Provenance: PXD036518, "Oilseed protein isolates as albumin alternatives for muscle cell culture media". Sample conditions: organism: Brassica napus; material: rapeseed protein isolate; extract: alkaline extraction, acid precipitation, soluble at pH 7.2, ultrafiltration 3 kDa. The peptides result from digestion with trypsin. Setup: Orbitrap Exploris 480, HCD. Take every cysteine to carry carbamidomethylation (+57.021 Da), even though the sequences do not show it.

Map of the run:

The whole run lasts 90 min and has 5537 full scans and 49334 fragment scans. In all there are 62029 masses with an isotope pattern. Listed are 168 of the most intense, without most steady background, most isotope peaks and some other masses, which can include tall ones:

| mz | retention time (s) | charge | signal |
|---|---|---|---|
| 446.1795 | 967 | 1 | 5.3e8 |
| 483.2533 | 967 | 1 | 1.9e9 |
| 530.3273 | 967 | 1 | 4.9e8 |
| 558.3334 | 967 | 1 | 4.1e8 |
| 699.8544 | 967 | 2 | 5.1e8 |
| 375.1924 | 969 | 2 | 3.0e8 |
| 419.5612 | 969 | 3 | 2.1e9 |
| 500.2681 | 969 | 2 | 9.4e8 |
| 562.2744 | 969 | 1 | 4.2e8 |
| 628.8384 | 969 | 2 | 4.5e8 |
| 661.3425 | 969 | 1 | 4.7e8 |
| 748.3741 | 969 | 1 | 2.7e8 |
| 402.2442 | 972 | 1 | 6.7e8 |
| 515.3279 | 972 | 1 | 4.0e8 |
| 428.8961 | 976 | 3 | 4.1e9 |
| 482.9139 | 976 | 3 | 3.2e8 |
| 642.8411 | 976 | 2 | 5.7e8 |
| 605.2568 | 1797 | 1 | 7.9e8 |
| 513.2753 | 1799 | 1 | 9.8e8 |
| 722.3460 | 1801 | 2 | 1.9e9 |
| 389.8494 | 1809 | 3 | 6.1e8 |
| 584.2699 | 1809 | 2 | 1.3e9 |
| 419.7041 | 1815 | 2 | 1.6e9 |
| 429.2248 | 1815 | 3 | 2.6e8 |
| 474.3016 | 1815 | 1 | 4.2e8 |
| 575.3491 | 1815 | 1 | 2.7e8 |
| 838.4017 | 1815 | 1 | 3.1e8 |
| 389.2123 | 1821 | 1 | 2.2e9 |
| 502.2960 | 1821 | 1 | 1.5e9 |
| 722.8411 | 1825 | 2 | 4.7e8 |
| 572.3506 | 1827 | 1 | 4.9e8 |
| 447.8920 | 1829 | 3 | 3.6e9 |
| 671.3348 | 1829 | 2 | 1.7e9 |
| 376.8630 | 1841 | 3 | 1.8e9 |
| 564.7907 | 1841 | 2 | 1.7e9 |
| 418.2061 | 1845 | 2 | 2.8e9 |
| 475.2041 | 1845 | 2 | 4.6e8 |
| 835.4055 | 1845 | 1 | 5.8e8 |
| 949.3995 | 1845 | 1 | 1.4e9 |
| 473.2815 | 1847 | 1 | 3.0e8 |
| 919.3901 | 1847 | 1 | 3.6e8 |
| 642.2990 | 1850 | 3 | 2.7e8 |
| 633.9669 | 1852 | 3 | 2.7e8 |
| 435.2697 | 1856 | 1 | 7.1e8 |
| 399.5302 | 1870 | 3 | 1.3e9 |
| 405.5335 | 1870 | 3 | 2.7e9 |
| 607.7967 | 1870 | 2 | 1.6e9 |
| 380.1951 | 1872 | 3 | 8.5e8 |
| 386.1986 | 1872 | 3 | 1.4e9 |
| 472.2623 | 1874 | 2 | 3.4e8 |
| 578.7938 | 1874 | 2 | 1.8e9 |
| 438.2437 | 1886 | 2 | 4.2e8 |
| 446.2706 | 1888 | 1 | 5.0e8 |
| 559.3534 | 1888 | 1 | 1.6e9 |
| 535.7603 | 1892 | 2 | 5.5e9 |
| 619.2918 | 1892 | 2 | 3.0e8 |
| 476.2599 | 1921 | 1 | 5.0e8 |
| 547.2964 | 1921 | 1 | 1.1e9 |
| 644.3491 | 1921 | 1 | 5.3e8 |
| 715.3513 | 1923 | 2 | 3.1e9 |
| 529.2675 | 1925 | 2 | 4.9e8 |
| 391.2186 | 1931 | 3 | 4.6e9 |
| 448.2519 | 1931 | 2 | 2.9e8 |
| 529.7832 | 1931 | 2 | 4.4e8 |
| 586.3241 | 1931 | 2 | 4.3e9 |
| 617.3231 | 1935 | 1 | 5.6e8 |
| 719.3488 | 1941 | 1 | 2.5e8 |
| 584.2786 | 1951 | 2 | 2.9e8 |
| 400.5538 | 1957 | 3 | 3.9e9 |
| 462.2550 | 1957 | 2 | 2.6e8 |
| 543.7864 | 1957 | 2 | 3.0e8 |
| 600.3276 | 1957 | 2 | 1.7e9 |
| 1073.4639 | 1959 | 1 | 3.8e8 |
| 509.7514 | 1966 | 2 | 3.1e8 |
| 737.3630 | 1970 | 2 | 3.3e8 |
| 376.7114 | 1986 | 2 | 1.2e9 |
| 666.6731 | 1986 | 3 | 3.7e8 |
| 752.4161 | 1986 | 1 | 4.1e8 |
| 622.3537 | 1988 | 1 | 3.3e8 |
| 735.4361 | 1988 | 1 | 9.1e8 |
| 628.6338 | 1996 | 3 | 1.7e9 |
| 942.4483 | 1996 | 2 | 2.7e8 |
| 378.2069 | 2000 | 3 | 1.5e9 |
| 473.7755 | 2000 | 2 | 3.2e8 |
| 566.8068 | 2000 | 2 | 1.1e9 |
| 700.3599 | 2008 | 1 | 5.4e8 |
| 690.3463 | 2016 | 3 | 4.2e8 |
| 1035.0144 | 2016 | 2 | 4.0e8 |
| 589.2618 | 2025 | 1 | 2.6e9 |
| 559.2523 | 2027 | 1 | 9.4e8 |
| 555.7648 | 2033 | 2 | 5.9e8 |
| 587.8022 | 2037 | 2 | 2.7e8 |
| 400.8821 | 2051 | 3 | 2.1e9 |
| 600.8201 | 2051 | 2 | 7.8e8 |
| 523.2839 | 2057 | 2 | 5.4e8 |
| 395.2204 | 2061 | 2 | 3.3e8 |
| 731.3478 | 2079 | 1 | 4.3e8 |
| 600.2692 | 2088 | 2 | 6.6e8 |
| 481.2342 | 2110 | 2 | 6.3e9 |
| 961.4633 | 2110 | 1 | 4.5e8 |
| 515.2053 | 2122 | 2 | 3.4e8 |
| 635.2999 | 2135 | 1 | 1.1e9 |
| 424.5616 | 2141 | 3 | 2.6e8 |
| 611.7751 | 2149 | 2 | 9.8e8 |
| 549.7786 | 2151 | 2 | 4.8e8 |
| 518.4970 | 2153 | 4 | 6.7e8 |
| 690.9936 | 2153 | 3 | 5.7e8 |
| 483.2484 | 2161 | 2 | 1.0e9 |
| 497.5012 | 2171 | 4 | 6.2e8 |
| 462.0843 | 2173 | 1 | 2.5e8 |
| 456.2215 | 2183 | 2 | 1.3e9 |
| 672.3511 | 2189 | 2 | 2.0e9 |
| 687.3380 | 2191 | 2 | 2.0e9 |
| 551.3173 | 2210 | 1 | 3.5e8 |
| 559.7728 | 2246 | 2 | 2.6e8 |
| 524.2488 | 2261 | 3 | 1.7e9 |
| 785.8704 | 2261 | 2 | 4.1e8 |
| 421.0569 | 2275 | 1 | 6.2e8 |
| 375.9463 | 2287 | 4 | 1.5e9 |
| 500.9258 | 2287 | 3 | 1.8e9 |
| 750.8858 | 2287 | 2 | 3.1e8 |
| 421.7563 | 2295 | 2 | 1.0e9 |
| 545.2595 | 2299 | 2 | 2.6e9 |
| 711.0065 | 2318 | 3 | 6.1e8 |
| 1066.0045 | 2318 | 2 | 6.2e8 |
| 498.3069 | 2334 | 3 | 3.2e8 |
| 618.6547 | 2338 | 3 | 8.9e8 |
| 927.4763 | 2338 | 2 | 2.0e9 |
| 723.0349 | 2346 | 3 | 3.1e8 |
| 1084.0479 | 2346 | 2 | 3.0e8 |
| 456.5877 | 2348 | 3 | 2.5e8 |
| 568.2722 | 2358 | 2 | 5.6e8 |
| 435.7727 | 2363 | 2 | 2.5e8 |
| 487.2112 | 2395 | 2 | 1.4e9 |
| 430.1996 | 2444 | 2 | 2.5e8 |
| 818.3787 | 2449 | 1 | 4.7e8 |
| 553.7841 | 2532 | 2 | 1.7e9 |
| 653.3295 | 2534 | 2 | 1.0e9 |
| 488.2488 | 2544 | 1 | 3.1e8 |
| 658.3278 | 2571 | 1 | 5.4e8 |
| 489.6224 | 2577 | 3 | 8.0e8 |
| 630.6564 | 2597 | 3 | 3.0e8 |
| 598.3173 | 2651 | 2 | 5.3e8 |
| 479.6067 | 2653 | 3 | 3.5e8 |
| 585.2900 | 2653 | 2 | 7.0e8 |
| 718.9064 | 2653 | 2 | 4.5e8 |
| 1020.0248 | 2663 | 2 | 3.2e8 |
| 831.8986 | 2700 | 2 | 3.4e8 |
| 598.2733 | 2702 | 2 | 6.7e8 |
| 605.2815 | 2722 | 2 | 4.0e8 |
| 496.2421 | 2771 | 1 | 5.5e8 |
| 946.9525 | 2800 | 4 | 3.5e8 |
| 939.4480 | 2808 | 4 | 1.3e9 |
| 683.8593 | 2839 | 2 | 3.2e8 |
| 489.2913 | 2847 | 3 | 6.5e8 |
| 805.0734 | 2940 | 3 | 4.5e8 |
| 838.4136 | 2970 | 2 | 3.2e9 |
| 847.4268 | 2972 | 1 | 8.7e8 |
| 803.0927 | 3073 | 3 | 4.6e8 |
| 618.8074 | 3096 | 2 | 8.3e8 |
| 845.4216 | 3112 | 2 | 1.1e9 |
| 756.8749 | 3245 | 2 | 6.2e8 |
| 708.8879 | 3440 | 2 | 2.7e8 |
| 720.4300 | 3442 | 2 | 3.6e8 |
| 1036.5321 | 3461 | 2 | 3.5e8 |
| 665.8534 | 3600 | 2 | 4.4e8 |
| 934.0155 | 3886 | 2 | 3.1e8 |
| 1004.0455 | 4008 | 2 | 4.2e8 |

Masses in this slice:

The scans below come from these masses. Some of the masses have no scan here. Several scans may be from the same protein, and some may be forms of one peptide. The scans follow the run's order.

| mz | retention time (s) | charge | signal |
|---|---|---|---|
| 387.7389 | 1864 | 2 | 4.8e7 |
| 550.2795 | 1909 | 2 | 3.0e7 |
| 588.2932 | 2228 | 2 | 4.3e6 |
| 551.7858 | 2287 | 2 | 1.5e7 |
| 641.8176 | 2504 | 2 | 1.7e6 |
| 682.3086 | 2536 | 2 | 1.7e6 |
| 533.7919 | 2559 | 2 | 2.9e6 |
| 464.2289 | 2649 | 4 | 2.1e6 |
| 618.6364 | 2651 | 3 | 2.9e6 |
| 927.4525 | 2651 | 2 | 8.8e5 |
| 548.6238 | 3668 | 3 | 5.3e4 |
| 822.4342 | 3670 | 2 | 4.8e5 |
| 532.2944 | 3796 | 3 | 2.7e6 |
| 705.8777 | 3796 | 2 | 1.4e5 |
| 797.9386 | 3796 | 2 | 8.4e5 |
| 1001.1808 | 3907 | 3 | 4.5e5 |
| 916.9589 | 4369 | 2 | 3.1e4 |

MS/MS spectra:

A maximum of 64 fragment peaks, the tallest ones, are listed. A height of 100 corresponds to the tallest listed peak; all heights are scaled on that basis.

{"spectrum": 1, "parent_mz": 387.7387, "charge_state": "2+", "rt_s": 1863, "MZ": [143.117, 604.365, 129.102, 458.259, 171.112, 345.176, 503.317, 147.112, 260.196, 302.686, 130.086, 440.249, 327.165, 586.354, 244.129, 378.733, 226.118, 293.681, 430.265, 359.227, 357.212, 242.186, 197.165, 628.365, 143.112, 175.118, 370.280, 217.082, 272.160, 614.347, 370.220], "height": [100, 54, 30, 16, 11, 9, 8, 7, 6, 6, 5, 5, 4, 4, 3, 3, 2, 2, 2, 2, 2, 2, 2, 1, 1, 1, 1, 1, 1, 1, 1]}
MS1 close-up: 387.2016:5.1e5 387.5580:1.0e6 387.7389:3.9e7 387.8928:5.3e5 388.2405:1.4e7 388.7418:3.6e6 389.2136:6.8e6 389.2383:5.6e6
Best candidate: unassigned

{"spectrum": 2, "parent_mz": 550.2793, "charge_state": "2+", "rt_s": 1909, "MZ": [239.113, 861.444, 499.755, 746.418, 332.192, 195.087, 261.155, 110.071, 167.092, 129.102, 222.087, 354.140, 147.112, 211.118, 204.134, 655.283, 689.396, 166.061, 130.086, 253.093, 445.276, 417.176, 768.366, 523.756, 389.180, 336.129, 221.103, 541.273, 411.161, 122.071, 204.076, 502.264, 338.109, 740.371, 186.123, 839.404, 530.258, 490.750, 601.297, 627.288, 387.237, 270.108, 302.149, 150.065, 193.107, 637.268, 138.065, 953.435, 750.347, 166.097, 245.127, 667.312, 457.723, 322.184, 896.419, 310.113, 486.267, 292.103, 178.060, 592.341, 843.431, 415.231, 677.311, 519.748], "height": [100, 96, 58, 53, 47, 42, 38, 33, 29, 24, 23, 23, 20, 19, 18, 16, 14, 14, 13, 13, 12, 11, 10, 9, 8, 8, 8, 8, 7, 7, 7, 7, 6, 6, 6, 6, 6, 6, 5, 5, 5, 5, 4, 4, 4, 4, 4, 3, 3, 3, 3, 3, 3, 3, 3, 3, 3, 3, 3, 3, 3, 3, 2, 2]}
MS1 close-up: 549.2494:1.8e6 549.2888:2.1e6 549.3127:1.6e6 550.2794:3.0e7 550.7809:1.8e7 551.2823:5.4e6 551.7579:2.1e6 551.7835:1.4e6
Best candidate: THDGPFIAGGK, 0.99
From: BnaA06g13760D protein (BnaA06g13760D, A0A078GSE8)
Explained peaks: Imm-H at 110.071, y1-H2O at 129.102, y1-NH3 at 130.086, y1 at 147.112, y2-H2O at 186.123, y2 at 204.134, a2 at 211.118, b2-H2O at 221.103, b2 at 239.113, PF internal at 245.127, HD internal at 253.093, y3 at 261.155, DGP internal at 270.108, GPF internal at 302.149, HDG internal at 310.113, y4 at 332.192, b3-H2O at 336.129, b3 at 354.140, b4 at 411.161, GPFI internal at 415.231, DGPF internal at 417.176, y5 at 445.276, PFIAG internal at 486.267, y10-H2O^2+ at 490.750, y10^2+ at 499.755, parent-H2O^2+ at 541.273, y6 at 592.341, a6 at 627.288, b6-H2O at 637.268, b6 at 655.283, y7 at 689.396, a7 at 740.371, y8 at 746.418, b7 at 768.366, b8 at 839.404, y9-H2O at 843.431, y9 at 861.444, b9 at 896.419

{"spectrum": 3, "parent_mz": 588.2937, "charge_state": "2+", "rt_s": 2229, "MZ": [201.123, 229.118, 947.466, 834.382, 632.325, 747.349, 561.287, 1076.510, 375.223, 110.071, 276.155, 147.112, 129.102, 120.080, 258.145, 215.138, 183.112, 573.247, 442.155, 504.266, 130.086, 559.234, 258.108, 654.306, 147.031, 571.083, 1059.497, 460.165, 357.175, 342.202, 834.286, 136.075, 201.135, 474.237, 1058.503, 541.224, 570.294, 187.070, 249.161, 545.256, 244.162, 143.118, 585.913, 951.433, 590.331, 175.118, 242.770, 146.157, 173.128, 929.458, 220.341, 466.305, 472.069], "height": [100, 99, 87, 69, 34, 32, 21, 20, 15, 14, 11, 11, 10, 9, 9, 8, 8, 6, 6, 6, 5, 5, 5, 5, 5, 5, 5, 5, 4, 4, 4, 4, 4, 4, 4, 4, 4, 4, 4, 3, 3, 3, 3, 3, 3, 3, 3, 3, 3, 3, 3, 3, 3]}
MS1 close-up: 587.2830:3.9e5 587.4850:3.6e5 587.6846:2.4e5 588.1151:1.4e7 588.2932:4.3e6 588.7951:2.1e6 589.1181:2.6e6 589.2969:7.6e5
Best candidate: VELSDAGEVEK, 0.99
From: Lipoyl-binding domain-containing protein (HID58_091072, A0ABQ7X5L8)
Explained peaks: y1-H2O at 129.102, y1-NH3 at 130.086, y1 at 147.112, DA internal at 187.070, a2 at 201.123, b2 at 229.118, AGE internal at 258.108, y2-H2O at 258.145, y2 at 276.155, b3 at 342.202, AGEV internal at 357.175, y3 at 375.223, y9^2+ at 474.237, y4 at 504.266, y5 at 561.287, y6 at 632.325, b7-H2O at 654.306, y7 at 747.349, y8 at 834.382, y9-H2O at 929.458, y9 at 947.466, y10-H2O at 1058.503, y10-H2O isotope at 1059.497, y10 at 1076.510

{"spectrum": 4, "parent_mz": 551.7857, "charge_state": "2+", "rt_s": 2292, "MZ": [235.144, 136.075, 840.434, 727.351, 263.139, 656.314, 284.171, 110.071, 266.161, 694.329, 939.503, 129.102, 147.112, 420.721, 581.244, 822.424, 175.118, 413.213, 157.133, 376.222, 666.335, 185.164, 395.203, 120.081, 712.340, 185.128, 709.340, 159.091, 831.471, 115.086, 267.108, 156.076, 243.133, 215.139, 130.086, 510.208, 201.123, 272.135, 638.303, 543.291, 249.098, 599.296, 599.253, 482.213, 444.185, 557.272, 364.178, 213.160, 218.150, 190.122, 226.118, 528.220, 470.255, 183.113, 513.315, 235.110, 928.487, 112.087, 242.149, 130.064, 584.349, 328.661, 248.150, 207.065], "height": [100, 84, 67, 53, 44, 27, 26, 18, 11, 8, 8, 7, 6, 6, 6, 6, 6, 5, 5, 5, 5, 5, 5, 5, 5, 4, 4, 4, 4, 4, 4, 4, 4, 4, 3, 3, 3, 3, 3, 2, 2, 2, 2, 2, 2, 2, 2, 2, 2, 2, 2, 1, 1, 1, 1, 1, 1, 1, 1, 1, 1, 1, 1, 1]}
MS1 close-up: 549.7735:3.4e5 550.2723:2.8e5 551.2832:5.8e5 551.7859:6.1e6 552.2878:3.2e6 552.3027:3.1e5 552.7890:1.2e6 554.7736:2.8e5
Best candidate: YVIAGWEHK, 0.99
From: BnaA06g13760D protein (BnaA06g13760D, A0A078GSE8)
Explained peaks: Imm-H at 110.071, y1-H2O at 129.102, y1-NH3 at 130.086, Imm-Y at 136.075, y1 at 147.112, IA-CO internal at 157.133, Imm-W at 159.091, IA internal at 185.128, VI-CO internal at 185.164, VI internal at 213.160, a2 at 235.144, IAG internal at 242.149, EH-H2O internal at 249.098, b2 at 263.139, y2-H2O at 266.161, EH internal at 267.108, y2 at 284.171, y5^2+ at 328.661, y6^2+ at 364.178, b3 at 376.222, y3-H2O at 395.203, y3 at 413.213, y7^2+ at 420.721, AGWE internal at 444.185, y8^2+ at 470.255, GWEH internal at 510.208, y4 at 599.296, y5-H2O at 638.303, y5 at 656.314, y6-H2O at 709.340, y6 at 727.351, y7-H2O at 822.424, y7 at 840.434, y8 at 939.503

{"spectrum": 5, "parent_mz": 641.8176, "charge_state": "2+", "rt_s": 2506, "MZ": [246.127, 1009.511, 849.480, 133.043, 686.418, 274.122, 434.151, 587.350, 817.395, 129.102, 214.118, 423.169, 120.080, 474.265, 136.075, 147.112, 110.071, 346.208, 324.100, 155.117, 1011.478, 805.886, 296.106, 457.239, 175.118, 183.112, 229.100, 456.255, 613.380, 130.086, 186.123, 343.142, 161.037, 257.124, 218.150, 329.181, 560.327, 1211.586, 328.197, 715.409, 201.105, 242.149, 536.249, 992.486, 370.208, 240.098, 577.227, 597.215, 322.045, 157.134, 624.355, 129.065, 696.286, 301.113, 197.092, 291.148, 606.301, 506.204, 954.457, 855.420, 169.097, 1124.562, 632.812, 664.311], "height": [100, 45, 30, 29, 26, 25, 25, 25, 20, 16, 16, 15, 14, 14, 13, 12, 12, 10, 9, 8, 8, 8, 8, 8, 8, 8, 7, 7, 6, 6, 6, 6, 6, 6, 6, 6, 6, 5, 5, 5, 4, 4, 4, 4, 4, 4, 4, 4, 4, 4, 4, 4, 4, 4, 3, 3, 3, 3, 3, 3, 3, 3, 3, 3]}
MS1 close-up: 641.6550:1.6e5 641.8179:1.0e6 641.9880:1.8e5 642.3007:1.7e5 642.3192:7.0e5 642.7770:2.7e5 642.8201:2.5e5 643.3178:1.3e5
Best candidate: CLCYVIQQAK, 0.99
From: hypothetical protein (DARMORV10_A07P11530.1, A0A816YN54)
Explained peaks: y1-H2O at 129.102, y1-NH3 at 130.086, a1 at 133.043, Imm-Y at 136.075, y1 at 147.112, y2 at 218.150, IQ internal at 242.149, a2 at 246.127, QQ internal at 257.124, b2 at 274.122, CY-CO internal at 296.106, CY internal at 324.100, y3-H2O at 328.197, y3-NH3 at 329.181, y3 at 346.208, IQQ internal at 370.208, CYV internal at 423.169, b3 at 434.151, y4-H2O at 456.255, y4-NH3 at 457.239, y4 at 474.265, LCYV internal at 536.249, y5 at 587.350, b4 at 597.215, parent-H2O^2+ at 632.812, y6 at 686.418, b5 at 696.286, y7 at 849.480, y8-NH3 at 992.486, y8 at 1009.511

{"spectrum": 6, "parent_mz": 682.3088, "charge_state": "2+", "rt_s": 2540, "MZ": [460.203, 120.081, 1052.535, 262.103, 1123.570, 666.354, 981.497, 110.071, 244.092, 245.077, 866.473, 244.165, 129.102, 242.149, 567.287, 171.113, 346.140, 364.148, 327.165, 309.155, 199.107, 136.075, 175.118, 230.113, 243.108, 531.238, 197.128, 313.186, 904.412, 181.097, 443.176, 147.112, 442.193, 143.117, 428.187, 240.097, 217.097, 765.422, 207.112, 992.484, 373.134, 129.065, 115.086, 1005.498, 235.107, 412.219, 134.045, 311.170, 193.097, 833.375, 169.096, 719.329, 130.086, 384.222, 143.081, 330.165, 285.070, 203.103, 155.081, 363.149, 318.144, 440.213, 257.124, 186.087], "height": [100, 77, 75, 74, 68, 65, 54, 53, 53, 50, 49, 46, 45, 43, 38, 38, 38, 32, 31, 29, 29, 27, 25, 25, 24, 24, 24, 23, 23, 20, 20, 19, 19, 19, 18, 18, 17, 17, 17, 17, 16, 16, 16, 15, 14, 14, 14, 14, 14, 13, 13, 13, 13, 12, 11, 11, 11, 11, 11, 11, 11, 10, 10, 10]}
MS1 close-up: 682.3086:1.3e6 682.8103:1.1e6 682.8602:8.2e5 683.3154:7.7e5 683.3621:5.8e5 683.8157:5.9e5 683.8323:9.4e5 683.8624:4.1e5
Best candidate: FSELNQNAPTQD, 0.99
From: Mitochondrial import inner membrane translocase subunit (BnaA09g13040D, A0A078JX64)
Explained peaks: Imm-F at 120.081, y1 at 134.045, a2 at 207.112, b2-H2O at 217.097, b2 at 235.107, y2-H2O at 244.092, y2-NH3 at 245.077, y2 at 262.103, PTQ-H2O internal at 309.155, PTQ internal at 327.165, SEL internal at 330.165, b3-H2O at 346.140, y3 at 363.149, b3 at 364.148, NQNA internal at 428.187, y4-H2O at 442.193, y4-NH3 at 443.176, y4 at 460.203, y5 at 531.238, b6 at 719.329, b7 at 833.375, b8 at 904.412
Apparently also in the isolation window: AAVAADTVVGYTAR, 2+, precursor 682.86. Ions: b2 at 143.081, y1 at 175.118, b3 at 242.149, b4 at 313.186, b5 at 384.222, y5 at 567.287, y6 at 666.354, y7 at 765.422, y8 at 866.473, y9 at 981.497, y10 at 1052.535, y11 at 1123.570

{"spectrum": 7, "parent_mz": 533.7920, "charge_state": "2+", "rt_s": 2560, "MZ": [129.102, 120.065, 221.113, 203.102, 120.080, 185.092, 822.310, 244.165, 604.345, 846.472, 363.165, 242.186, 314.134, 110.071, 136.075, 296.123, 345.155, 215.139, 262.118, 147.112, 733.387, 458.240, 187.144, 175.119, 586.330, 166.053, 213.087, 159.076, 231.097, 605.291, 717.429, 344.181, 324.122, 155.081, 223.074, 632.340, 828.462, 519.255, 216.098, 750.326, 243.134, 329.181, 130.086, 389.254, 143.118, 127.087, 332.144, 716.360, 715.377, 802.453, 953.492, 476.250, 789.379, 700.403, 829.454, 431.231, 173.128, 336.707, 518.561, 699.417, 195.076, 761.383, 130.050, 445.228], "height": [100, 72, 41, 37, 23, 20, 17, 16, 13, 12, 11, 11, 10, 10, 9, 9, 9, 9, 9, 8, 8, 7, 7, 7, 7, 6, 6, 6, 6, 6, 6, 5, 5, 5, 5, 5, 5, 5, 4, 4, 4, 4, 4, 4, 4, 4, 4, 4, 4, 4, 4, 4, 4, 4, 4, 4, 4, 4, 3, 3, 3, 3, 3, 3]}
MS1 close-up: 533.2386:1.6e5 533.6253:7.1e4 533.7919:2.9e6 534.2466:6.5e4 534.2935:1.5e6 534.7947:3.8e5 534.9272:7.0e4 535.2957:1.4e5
Best candidate: no confident match

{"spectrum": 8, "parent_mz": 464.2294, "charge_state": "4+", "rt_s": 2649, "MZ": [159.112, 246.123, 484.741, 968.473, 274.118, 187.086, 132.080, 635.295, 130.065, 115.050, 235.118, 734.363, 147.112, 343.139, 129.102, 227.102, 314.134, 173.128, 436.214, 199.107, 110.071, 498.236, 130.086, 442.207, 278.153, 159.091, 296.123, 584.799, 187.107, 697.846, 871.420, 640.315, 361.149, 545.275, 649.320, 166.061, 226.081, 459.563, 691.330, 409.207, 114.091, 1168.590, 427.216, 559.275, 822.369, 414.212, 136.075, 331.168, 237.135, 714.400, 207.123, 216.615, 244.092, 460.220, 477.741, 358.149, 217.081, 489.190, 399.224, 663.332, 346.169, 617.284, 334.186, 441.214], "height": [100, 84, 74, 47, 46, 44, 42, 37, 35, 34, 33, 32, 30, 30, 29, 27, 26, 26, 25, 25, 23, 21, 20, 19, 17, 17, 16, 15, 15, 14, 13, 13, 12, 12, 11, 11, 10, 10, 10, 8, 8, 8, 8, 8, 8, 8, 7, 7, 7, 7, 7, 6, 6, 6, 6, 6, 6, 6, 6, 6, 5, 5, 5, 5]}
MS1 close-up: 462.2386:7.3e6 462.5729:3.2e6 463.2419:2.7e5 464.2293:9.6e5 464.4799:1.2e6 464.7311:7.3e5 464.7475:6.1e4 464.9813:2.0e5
Best candidate: SWSVPESLPHVHGYMK, 0.99
From: BnaA06g13760D protein (BnaA06g13760D, A0A078GSE8)
Explained peaks: Imm-H at 110.071, y1-H2O at 129.102, y1-NH3 at 130.086, Imm-Y at 136.075, y1 at 147.112, Imm-W at 159.091, SV-CO internal at 159.112, SV internal at 187.107, PE-CO internal at 199.107, PH-CO internal at 207.123, ES internal at 217.081, PE internal at 227.102, PH internal at 235.118, HV internal at 237.135, a2 at 246.123, b2 at 274.118, y2 at 278.153, PES-H2O internal at 296.123, PES internal at 314.134, PHV internal at 334.186, b3-H2O at 343.139, HGY internal at 358.149, b3 at 361.149, PESL internal at 427.216, y7^2+ at 436.214, y3 at 441.214, b4-H2O at 442.207, b4 at 460.220, y8^2+ at 484.741, HGYM internal at 489.190, y4 at 498.236, y10^2+ at 584.799, y5 at 635.295, y11-H2O^2+ at 640.315, y11^2+ at 649.320, PHVHGY internal at 691.330, y12^2+ at 697.846, y6 at 734.363, y7 at 871.420, y8 at 968.473, y10 at 1168.590

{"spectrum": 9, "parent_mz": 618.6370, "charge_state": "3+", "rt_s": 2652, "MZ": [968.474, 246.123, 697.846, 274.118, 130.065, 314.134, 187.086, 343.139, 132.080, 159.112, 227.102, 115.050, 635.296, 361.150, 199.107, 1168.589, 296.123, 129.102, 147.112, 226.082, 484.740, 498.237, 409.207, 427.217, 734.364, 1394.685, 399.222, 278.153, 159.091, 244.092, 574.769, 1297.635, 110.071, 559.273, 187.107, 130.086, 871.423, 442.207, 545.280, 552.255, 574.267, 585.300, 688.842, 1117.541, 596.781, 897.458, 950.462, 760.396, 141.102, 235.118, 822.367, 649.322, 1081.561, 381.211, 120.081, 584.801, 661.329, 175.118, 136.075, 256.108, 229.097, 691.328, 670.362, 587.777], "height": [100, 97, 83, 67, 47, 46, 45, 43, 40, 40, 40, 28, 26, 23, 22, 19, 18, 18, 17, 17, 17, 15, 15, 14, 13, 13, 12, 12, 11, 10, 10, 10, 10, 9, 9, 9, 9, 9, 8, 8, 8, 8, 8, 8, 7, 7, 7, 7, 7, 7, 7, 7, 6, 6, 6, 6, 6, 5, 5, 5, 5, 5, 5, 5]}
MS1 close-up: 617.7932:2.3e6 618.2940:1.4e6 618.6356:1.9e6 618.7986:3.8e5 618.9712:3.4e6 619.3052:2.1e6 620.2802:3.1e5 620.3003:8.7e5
The same neutral mass as scan 8, in a different charge state and at about the same time. Recurring here: scan 8's y6, y7, y8, y8^2+, y10, y10^2+, y11^2+ and y12^2+.
Best candidate: SWSVPESLPHVHGYMK, 0.99
From: BnaA06g13760D protein (BnaA06g13760D, A0A078GSE8)
Explained peaks: Imm-H at 110.071, y1-H2O at 129.102, y1-NH3 at 130.086, Imm-Y at 136.075, y1 at 147.112, Imm-W at 159.091, SV-CO internal at 159.112, SV internal at 187.107, PE-CO internal at 199.107, PE internal at 227.102, PH internal at 235.118, a2 at 246.123, b2-H2O at 256.108, b2 at 274.118, y2 at 278.153, PES-H2O internal at 296.123, PES internal at 314.134, b3-H2O at 343.139, b3 at 361.150, PESL internal at 427.217, b4-H2O at 442.207, y8^2+ at 484.740, y4 at 498.237, y10^2+ at 584.801, y10^2+ isotope at 585.300, y5 at 635.296, y11^2+ at 649.322, PESLPH internal at 661.329, y12-H2O^2+ at 688.842, PHVHGY internal at 691.328, y12^2+ at 697.846, y6 at 734.364, y7 at 871.423, y8 at 968.474, y9 at 1081.561, y10 at 1168.589, y11 at 1297.635, y12 at 1394.685

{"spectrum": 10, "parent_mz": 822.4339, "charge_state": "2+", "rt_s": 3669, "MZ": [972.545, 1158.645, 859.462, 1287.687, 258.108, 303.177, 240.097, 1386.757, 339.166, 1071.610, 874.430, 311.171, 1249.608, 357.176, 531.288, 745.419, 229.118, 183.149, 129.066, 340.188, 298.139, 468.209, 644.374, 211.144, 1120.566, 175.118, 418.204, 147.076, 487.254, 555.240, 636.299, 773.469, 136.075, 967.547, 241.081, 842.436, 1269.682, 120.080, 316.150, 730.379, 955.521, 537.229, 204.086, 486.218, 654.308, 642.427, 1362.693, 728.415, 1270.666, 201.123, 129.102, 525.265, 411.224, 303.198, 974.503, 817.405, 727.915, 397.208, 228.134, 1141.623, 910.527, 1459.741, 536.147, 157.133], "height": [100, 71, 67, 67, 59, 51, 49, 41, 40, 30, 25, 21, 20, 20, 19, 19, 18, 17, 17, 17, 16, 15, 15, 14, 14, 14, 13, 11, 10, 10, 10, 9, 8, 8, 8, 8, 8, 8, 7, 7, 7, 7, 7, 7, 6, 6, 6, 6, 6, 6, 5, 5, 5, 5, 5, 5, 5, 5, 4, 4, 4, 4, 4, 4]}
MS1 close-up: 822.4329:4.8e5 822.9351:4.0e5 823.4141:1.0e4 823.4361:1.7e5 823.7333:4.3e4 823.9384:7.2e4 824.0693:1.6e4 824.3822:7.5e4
Best candidate: EQVESVINTIIDGAR, 0.99
From: hypothetical protein (DARMORV10_C03P38310.1, A0A816I3S1)
Explained peaks: GA internal at 129.066, y1 at 175.118, VE-CO internal at 201.123, QV internal at 228.134, VE internal at 229.118, b2-H2O at 240.097, b2-NH3 at 241.081, b2 at 258.108, VES-H2O internal at 298.139, y3 at 303.177, VES internal at 316.150, b3-H2O at 339.166, b3 at 357.176, y4 at 418.204, b4-H2O at 468.209, b4 at 486.218, y5 at 531.288, b5-H2O at 555.240, y6 at 644.374, b6-H2O at 654.308, y7 at 745.419, y8-NH3 at 842.436, y8 at 859.462, y9-NH3 at 955.521, y9 at 972.545, y10 at 1071.610, y11-NH3 at 1141.623, y11 at 1158.645, y12-H2O at 1269.682, y12-NH3 at 1270.666, y12 at 1287.687, y13 at 1386.757

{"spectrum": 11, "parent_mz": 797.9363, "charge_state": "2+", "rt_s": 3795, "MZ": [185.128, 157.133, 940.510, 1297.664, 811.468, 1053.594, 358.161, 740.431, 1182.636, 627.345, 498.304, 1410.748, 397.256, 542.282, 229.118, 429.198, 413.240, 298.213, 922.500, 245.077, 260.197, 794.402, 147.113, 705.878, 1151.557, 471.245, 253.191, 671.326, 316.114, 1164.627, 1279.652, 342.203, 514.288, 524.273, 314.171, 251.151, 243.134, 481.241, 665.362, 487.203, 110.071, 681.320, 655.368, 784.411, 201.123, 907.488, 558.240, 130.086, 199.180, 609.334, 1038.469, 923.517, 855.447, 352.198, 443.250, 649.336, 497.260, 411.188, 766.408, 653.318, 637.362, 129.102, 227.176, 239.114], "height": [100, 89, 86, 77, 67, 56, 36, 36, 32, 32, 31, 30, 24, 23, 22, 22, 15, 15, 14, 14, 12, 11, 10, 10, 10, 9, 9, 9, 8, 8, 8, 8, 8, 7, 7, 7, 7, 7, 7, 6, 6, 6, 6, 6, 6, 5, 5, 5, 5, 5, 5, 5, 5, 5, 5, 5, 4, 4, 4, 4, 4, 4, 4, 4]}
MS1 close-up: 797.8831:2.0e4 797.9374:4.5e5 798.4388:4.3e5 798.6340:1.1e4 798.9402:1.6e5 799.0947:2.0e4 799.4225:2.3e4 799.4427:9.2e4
Best candidate: ALLDELEALETHLK, 0.99
From: BnaA06g13760D protein (BnaA06g13760D, A0A078GSE8)
Explained peaks: Imm-H at 110.071, y1-H2O at 129.102, y1-NH3 at 130.086, y1 at 147.113, a2 at 157.133, b2 at 185.128, LL-CO internal at 199.180, LD-CO internal at 201.123, LL internal at 227.176, LD internal at 229.118, TH internal at 239.114, EL internal at 243.134, DE internal at 245.077, HL internal at 251.151, y2 at 260.197, b3 at 298.213, LEA internal at 314.171, LLD internal at 342.203, THL internal at 352.198, LDE internal at 358.161, y3 at 397.256, b4 at 413.240, LLDE internal at 471.245, LETH internal at 481.241, DELE internal at 487.203, y4 at 498.304, a5 at 514.288, b5-H2O at 524.273, b5 at 542.282, y5-H2O at 609.334, y5 at 627.345, b6-H2O at 637.362, y11^2+ at 649.336, b6 at 655.368, y12^2+ at 705.878, y6 at 740.431, b7 at 784.411, y7 at 811.468, b8 at 855.447, y8-H2O at 922.500, y8 at 940.510, y9 at 1053.594, y10-H2O at 1164.627, y10 at 1182.636, y11-H2O at 1279.652, y11 at 1297.664, y12 at 1410.748

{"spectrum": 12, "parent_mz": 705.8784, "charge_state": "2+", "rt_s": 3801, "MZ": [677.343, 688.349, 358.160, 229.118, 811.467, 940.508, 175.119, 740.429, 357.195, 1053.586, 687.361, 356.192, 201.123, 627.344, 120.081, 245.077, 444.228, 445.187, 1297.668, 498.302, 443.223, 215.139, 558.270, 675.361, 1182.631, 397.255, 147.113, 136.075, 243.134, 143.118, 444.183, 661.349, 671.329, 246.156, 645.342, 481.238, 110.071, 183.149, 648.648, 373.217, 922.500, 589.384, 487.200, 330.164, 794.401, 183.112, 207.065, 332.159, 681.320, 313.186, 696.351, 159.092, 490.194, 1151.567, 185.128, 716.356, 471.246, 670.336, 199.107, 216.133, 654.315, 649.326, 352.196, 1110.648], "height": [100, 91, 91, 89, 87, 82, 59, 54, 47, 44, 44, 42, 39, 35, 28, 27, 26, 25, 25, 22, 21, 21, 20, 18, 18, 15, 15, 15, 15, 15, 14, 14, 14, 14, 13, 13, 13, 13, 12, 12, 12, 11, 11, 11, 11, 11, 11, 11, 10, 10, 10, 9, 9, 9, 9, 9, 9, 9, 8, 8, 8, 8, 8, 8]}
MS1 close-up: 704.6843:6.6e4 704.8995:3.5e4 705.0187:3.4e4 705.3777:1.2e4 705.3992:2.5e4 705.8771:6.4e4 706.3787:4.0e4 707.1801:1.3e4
Compared with scan 11, this peptide measures about 184.12 Da lighter. The two peak together, so the shorter may have broken off the longer in the ion source. Shared peaks include scan 11's y5, y6, y7, y8, y9, y10, y11 and y11^2+. Shifted by that mass: scan 11's b4 to 229.118 (b2 here), b5 to 358.160 (b3 here), b6 to 471.246 (b4 here), b8 to 671.329 (b6 here).
Best candidate: LDELEALETHLK, 0.99
From: BnaA06g13760D protein (BnaA06g13760D, A0A078GSE8)
Explained peaks: Imm-H at 110.071, y1 at 147.113, AL internal at 185.128, a2 at 201.123, EL-CO internal at 215.139, b2 at 229.118, EL internal at 243.134, DE internal at 245.077, a3 at 330.164, THL internal at 352.196, b3 at 358.160, y3 at 397.255, b4 at 471.246, LETH internal at 481.238, DELE internal at 487.200, y4 at 498.302, y5 at 627.344, y11^2+ at 649.326, b6 at 671.329, y6 at 740.429, y7 at 811.467, y8-H2O at 922.500, y8 at 940.508, y9 at 1053.586, b10 at 1151.567, y10 at 1182.631, y11 at 1297.668

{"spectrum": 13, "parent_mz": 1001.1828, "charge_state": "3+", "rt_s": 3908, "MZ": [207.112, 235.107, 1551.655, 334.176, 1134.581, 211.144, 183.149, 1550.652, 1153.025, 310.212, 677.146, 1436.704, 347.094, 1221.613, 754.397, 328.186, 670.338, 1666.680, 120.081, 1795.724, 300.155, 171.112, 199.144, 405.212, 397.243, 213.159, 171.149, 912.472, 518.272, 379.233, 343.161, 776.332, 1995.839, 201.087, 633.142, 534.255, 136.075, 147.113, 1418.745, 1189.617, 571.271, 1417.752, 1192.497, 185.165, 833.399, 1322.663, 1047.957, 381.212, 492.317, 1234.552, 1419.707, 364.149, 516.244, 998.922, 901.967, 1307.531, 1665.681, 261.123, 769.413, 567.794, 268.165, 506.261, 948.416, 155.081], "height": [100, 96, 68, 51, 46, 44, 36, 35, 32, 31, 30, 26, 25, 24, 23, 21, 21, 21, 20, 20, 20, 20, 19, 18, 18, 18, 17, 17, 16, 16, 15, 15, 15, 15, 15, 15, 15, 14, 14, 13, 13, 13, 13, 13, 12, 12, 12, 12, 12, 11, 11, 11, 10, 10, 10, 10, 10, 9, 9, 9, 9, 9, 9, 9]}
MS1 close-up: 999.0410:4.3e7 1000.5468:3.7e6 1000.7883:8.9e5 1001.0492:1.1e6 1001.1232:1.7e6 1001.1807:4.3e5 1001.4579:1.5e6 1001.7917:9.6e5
Best candidate: VVEVNEVLTESPGLVNTSPYEEGWIIK, 0.90
From: Lipoyl-binding domain-containing protein (HID58_091072, A0ABQ7X5L8)
Explained peaks: Imm-Y at 136.075, y1 at 147.113, a2 at 171.149, b2 at 199.144, b3 at 328.186, y9^2+ at 567.794, b6 at 670.338, b7 at 769.413, y16^2+ at 901.967, y9 at 1134.581, y10 at 1221.613, y11 at 1322.663, y12 at 1436.704
Apparently also in the isolation window: SFVAEYPIVSIEDPFDQDDWEHYAK, 3+, precursor 1000.79. Ions: b2 at 235.107, b3 at 334.176, y3 at 381.212, b4 at 405.212, y4 at 518.272, b5 at 534.255, y7 at 948.416, y12 at 1550.652, y13 at 1665.681

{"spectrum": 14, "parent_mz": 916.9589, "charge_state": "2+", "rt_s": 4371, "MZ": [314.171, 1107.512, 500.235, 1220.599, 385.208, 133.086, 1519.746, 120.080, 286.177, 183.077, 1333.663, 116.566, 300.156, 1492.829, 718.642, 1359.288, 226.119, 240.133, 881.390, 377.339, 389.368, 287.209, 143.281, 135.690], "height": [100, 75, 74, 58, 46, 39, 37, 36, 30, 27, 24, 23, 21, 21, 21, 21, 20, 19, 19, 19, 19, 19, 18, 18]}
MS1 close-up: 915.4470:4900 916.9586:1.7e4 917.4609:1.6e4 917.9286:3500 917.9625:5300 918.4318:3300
Best candidate: [Acetyl]-SALADLINLDLSDSSEK, 0.90
From: Glutamine synthetase (HID58_004467, A0ABQ8E5U6)
Explained peaks: b2-H2O at 183.077, a3 at 286.177, LAD internal at 300.156, b3 at 314.171, b4 at 385.208, b5 at 500.235, y10 at 1107.512, y11 at 1220.599, y14 at 1519.746

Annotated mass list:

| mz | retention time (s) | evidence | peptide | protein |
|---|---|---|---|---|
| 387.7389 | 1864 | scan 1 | unlabelled | - |
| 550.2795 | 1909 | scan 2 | THDGPFIAGGK | BnaA06g13760D protein (A0A078GSE8) |
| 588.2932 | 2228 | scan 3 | VELSDAGEVEK | Lipoyl-binding domain-containing protein (A0ABQ7X5L8) |
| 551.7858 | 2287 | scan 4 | YVIAGWEHK | BnaA06g13760D protein (A0A078GSE8) |
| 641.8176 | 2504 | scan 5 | CLCYVIQQAK | hypothetical protein (A0A816YN54) |
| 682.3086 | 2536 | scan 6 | FSELNQNAPTQD | Mitochondrial import inner membrane translocase subunit (A0A078JX64) |
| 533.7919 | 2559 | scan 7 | unlabelled | - |
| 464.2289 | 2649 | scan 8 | SWSVPESLPHVHGYMK | BnaA06g13760D protein (A0A078GSE8) |
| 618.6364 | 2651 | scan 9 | SWSVPESLPHVHGYMK | BnaA06g13760D protein (A0A078GSE8) |
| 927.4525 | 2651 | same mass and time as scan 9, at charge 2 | SWSVPESLPHVHGYMK | BnaA06g13760D protein (A0A078GSE8) |
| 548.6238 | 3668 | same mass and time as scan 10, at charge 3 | EQVESVINTIIDGAR | hypothetical protein (A0A816I3S1) |
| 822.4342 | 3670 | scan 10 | EQVESVINTIIDGAR | hypothetical protein (A0A816I3S1) |
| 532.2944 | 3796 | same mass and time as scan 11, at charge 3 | ALLDELEALETHLK | BnaA06g13760D protein (A0A078GSE8) |
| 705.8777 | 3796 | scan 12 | LDELEALETHLK | BnaA06g13760D protein (A0A078GSE8) |
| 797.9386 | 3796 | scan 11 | ALLDELEALETHLK | BnaA06g13760D protein (A0A078GSE8) |
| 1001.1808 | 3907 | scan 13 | VVEVNEVLTESPGLVNTSPYEEGWIIK | Lipoyl-binding domain-containing protein (A0ABQ7X5L8) |
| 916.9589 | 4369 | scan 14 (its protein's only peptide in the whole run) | [Acetyl]-SALADLINLDLSDSSEK | Glutamine synthetase (A0ABQ8E5U6) (rests on one peptide) |

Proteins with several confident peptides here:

- Scans 2, 4, 8, 9, 11 and 12: 5 peptides of BnaA06g13760D protein (BnaA06g13760D, A0A078GSE8). These scans cover residues 122-146, 170-185 and 202-210 of its 213 residues.
- Scans 3 and 13: 2 peptides of Lipoyl-binding domain-containing protein (HID58_091072, A0ABQ7X5L8). These scans cover residues 788-825 of its 843 residues.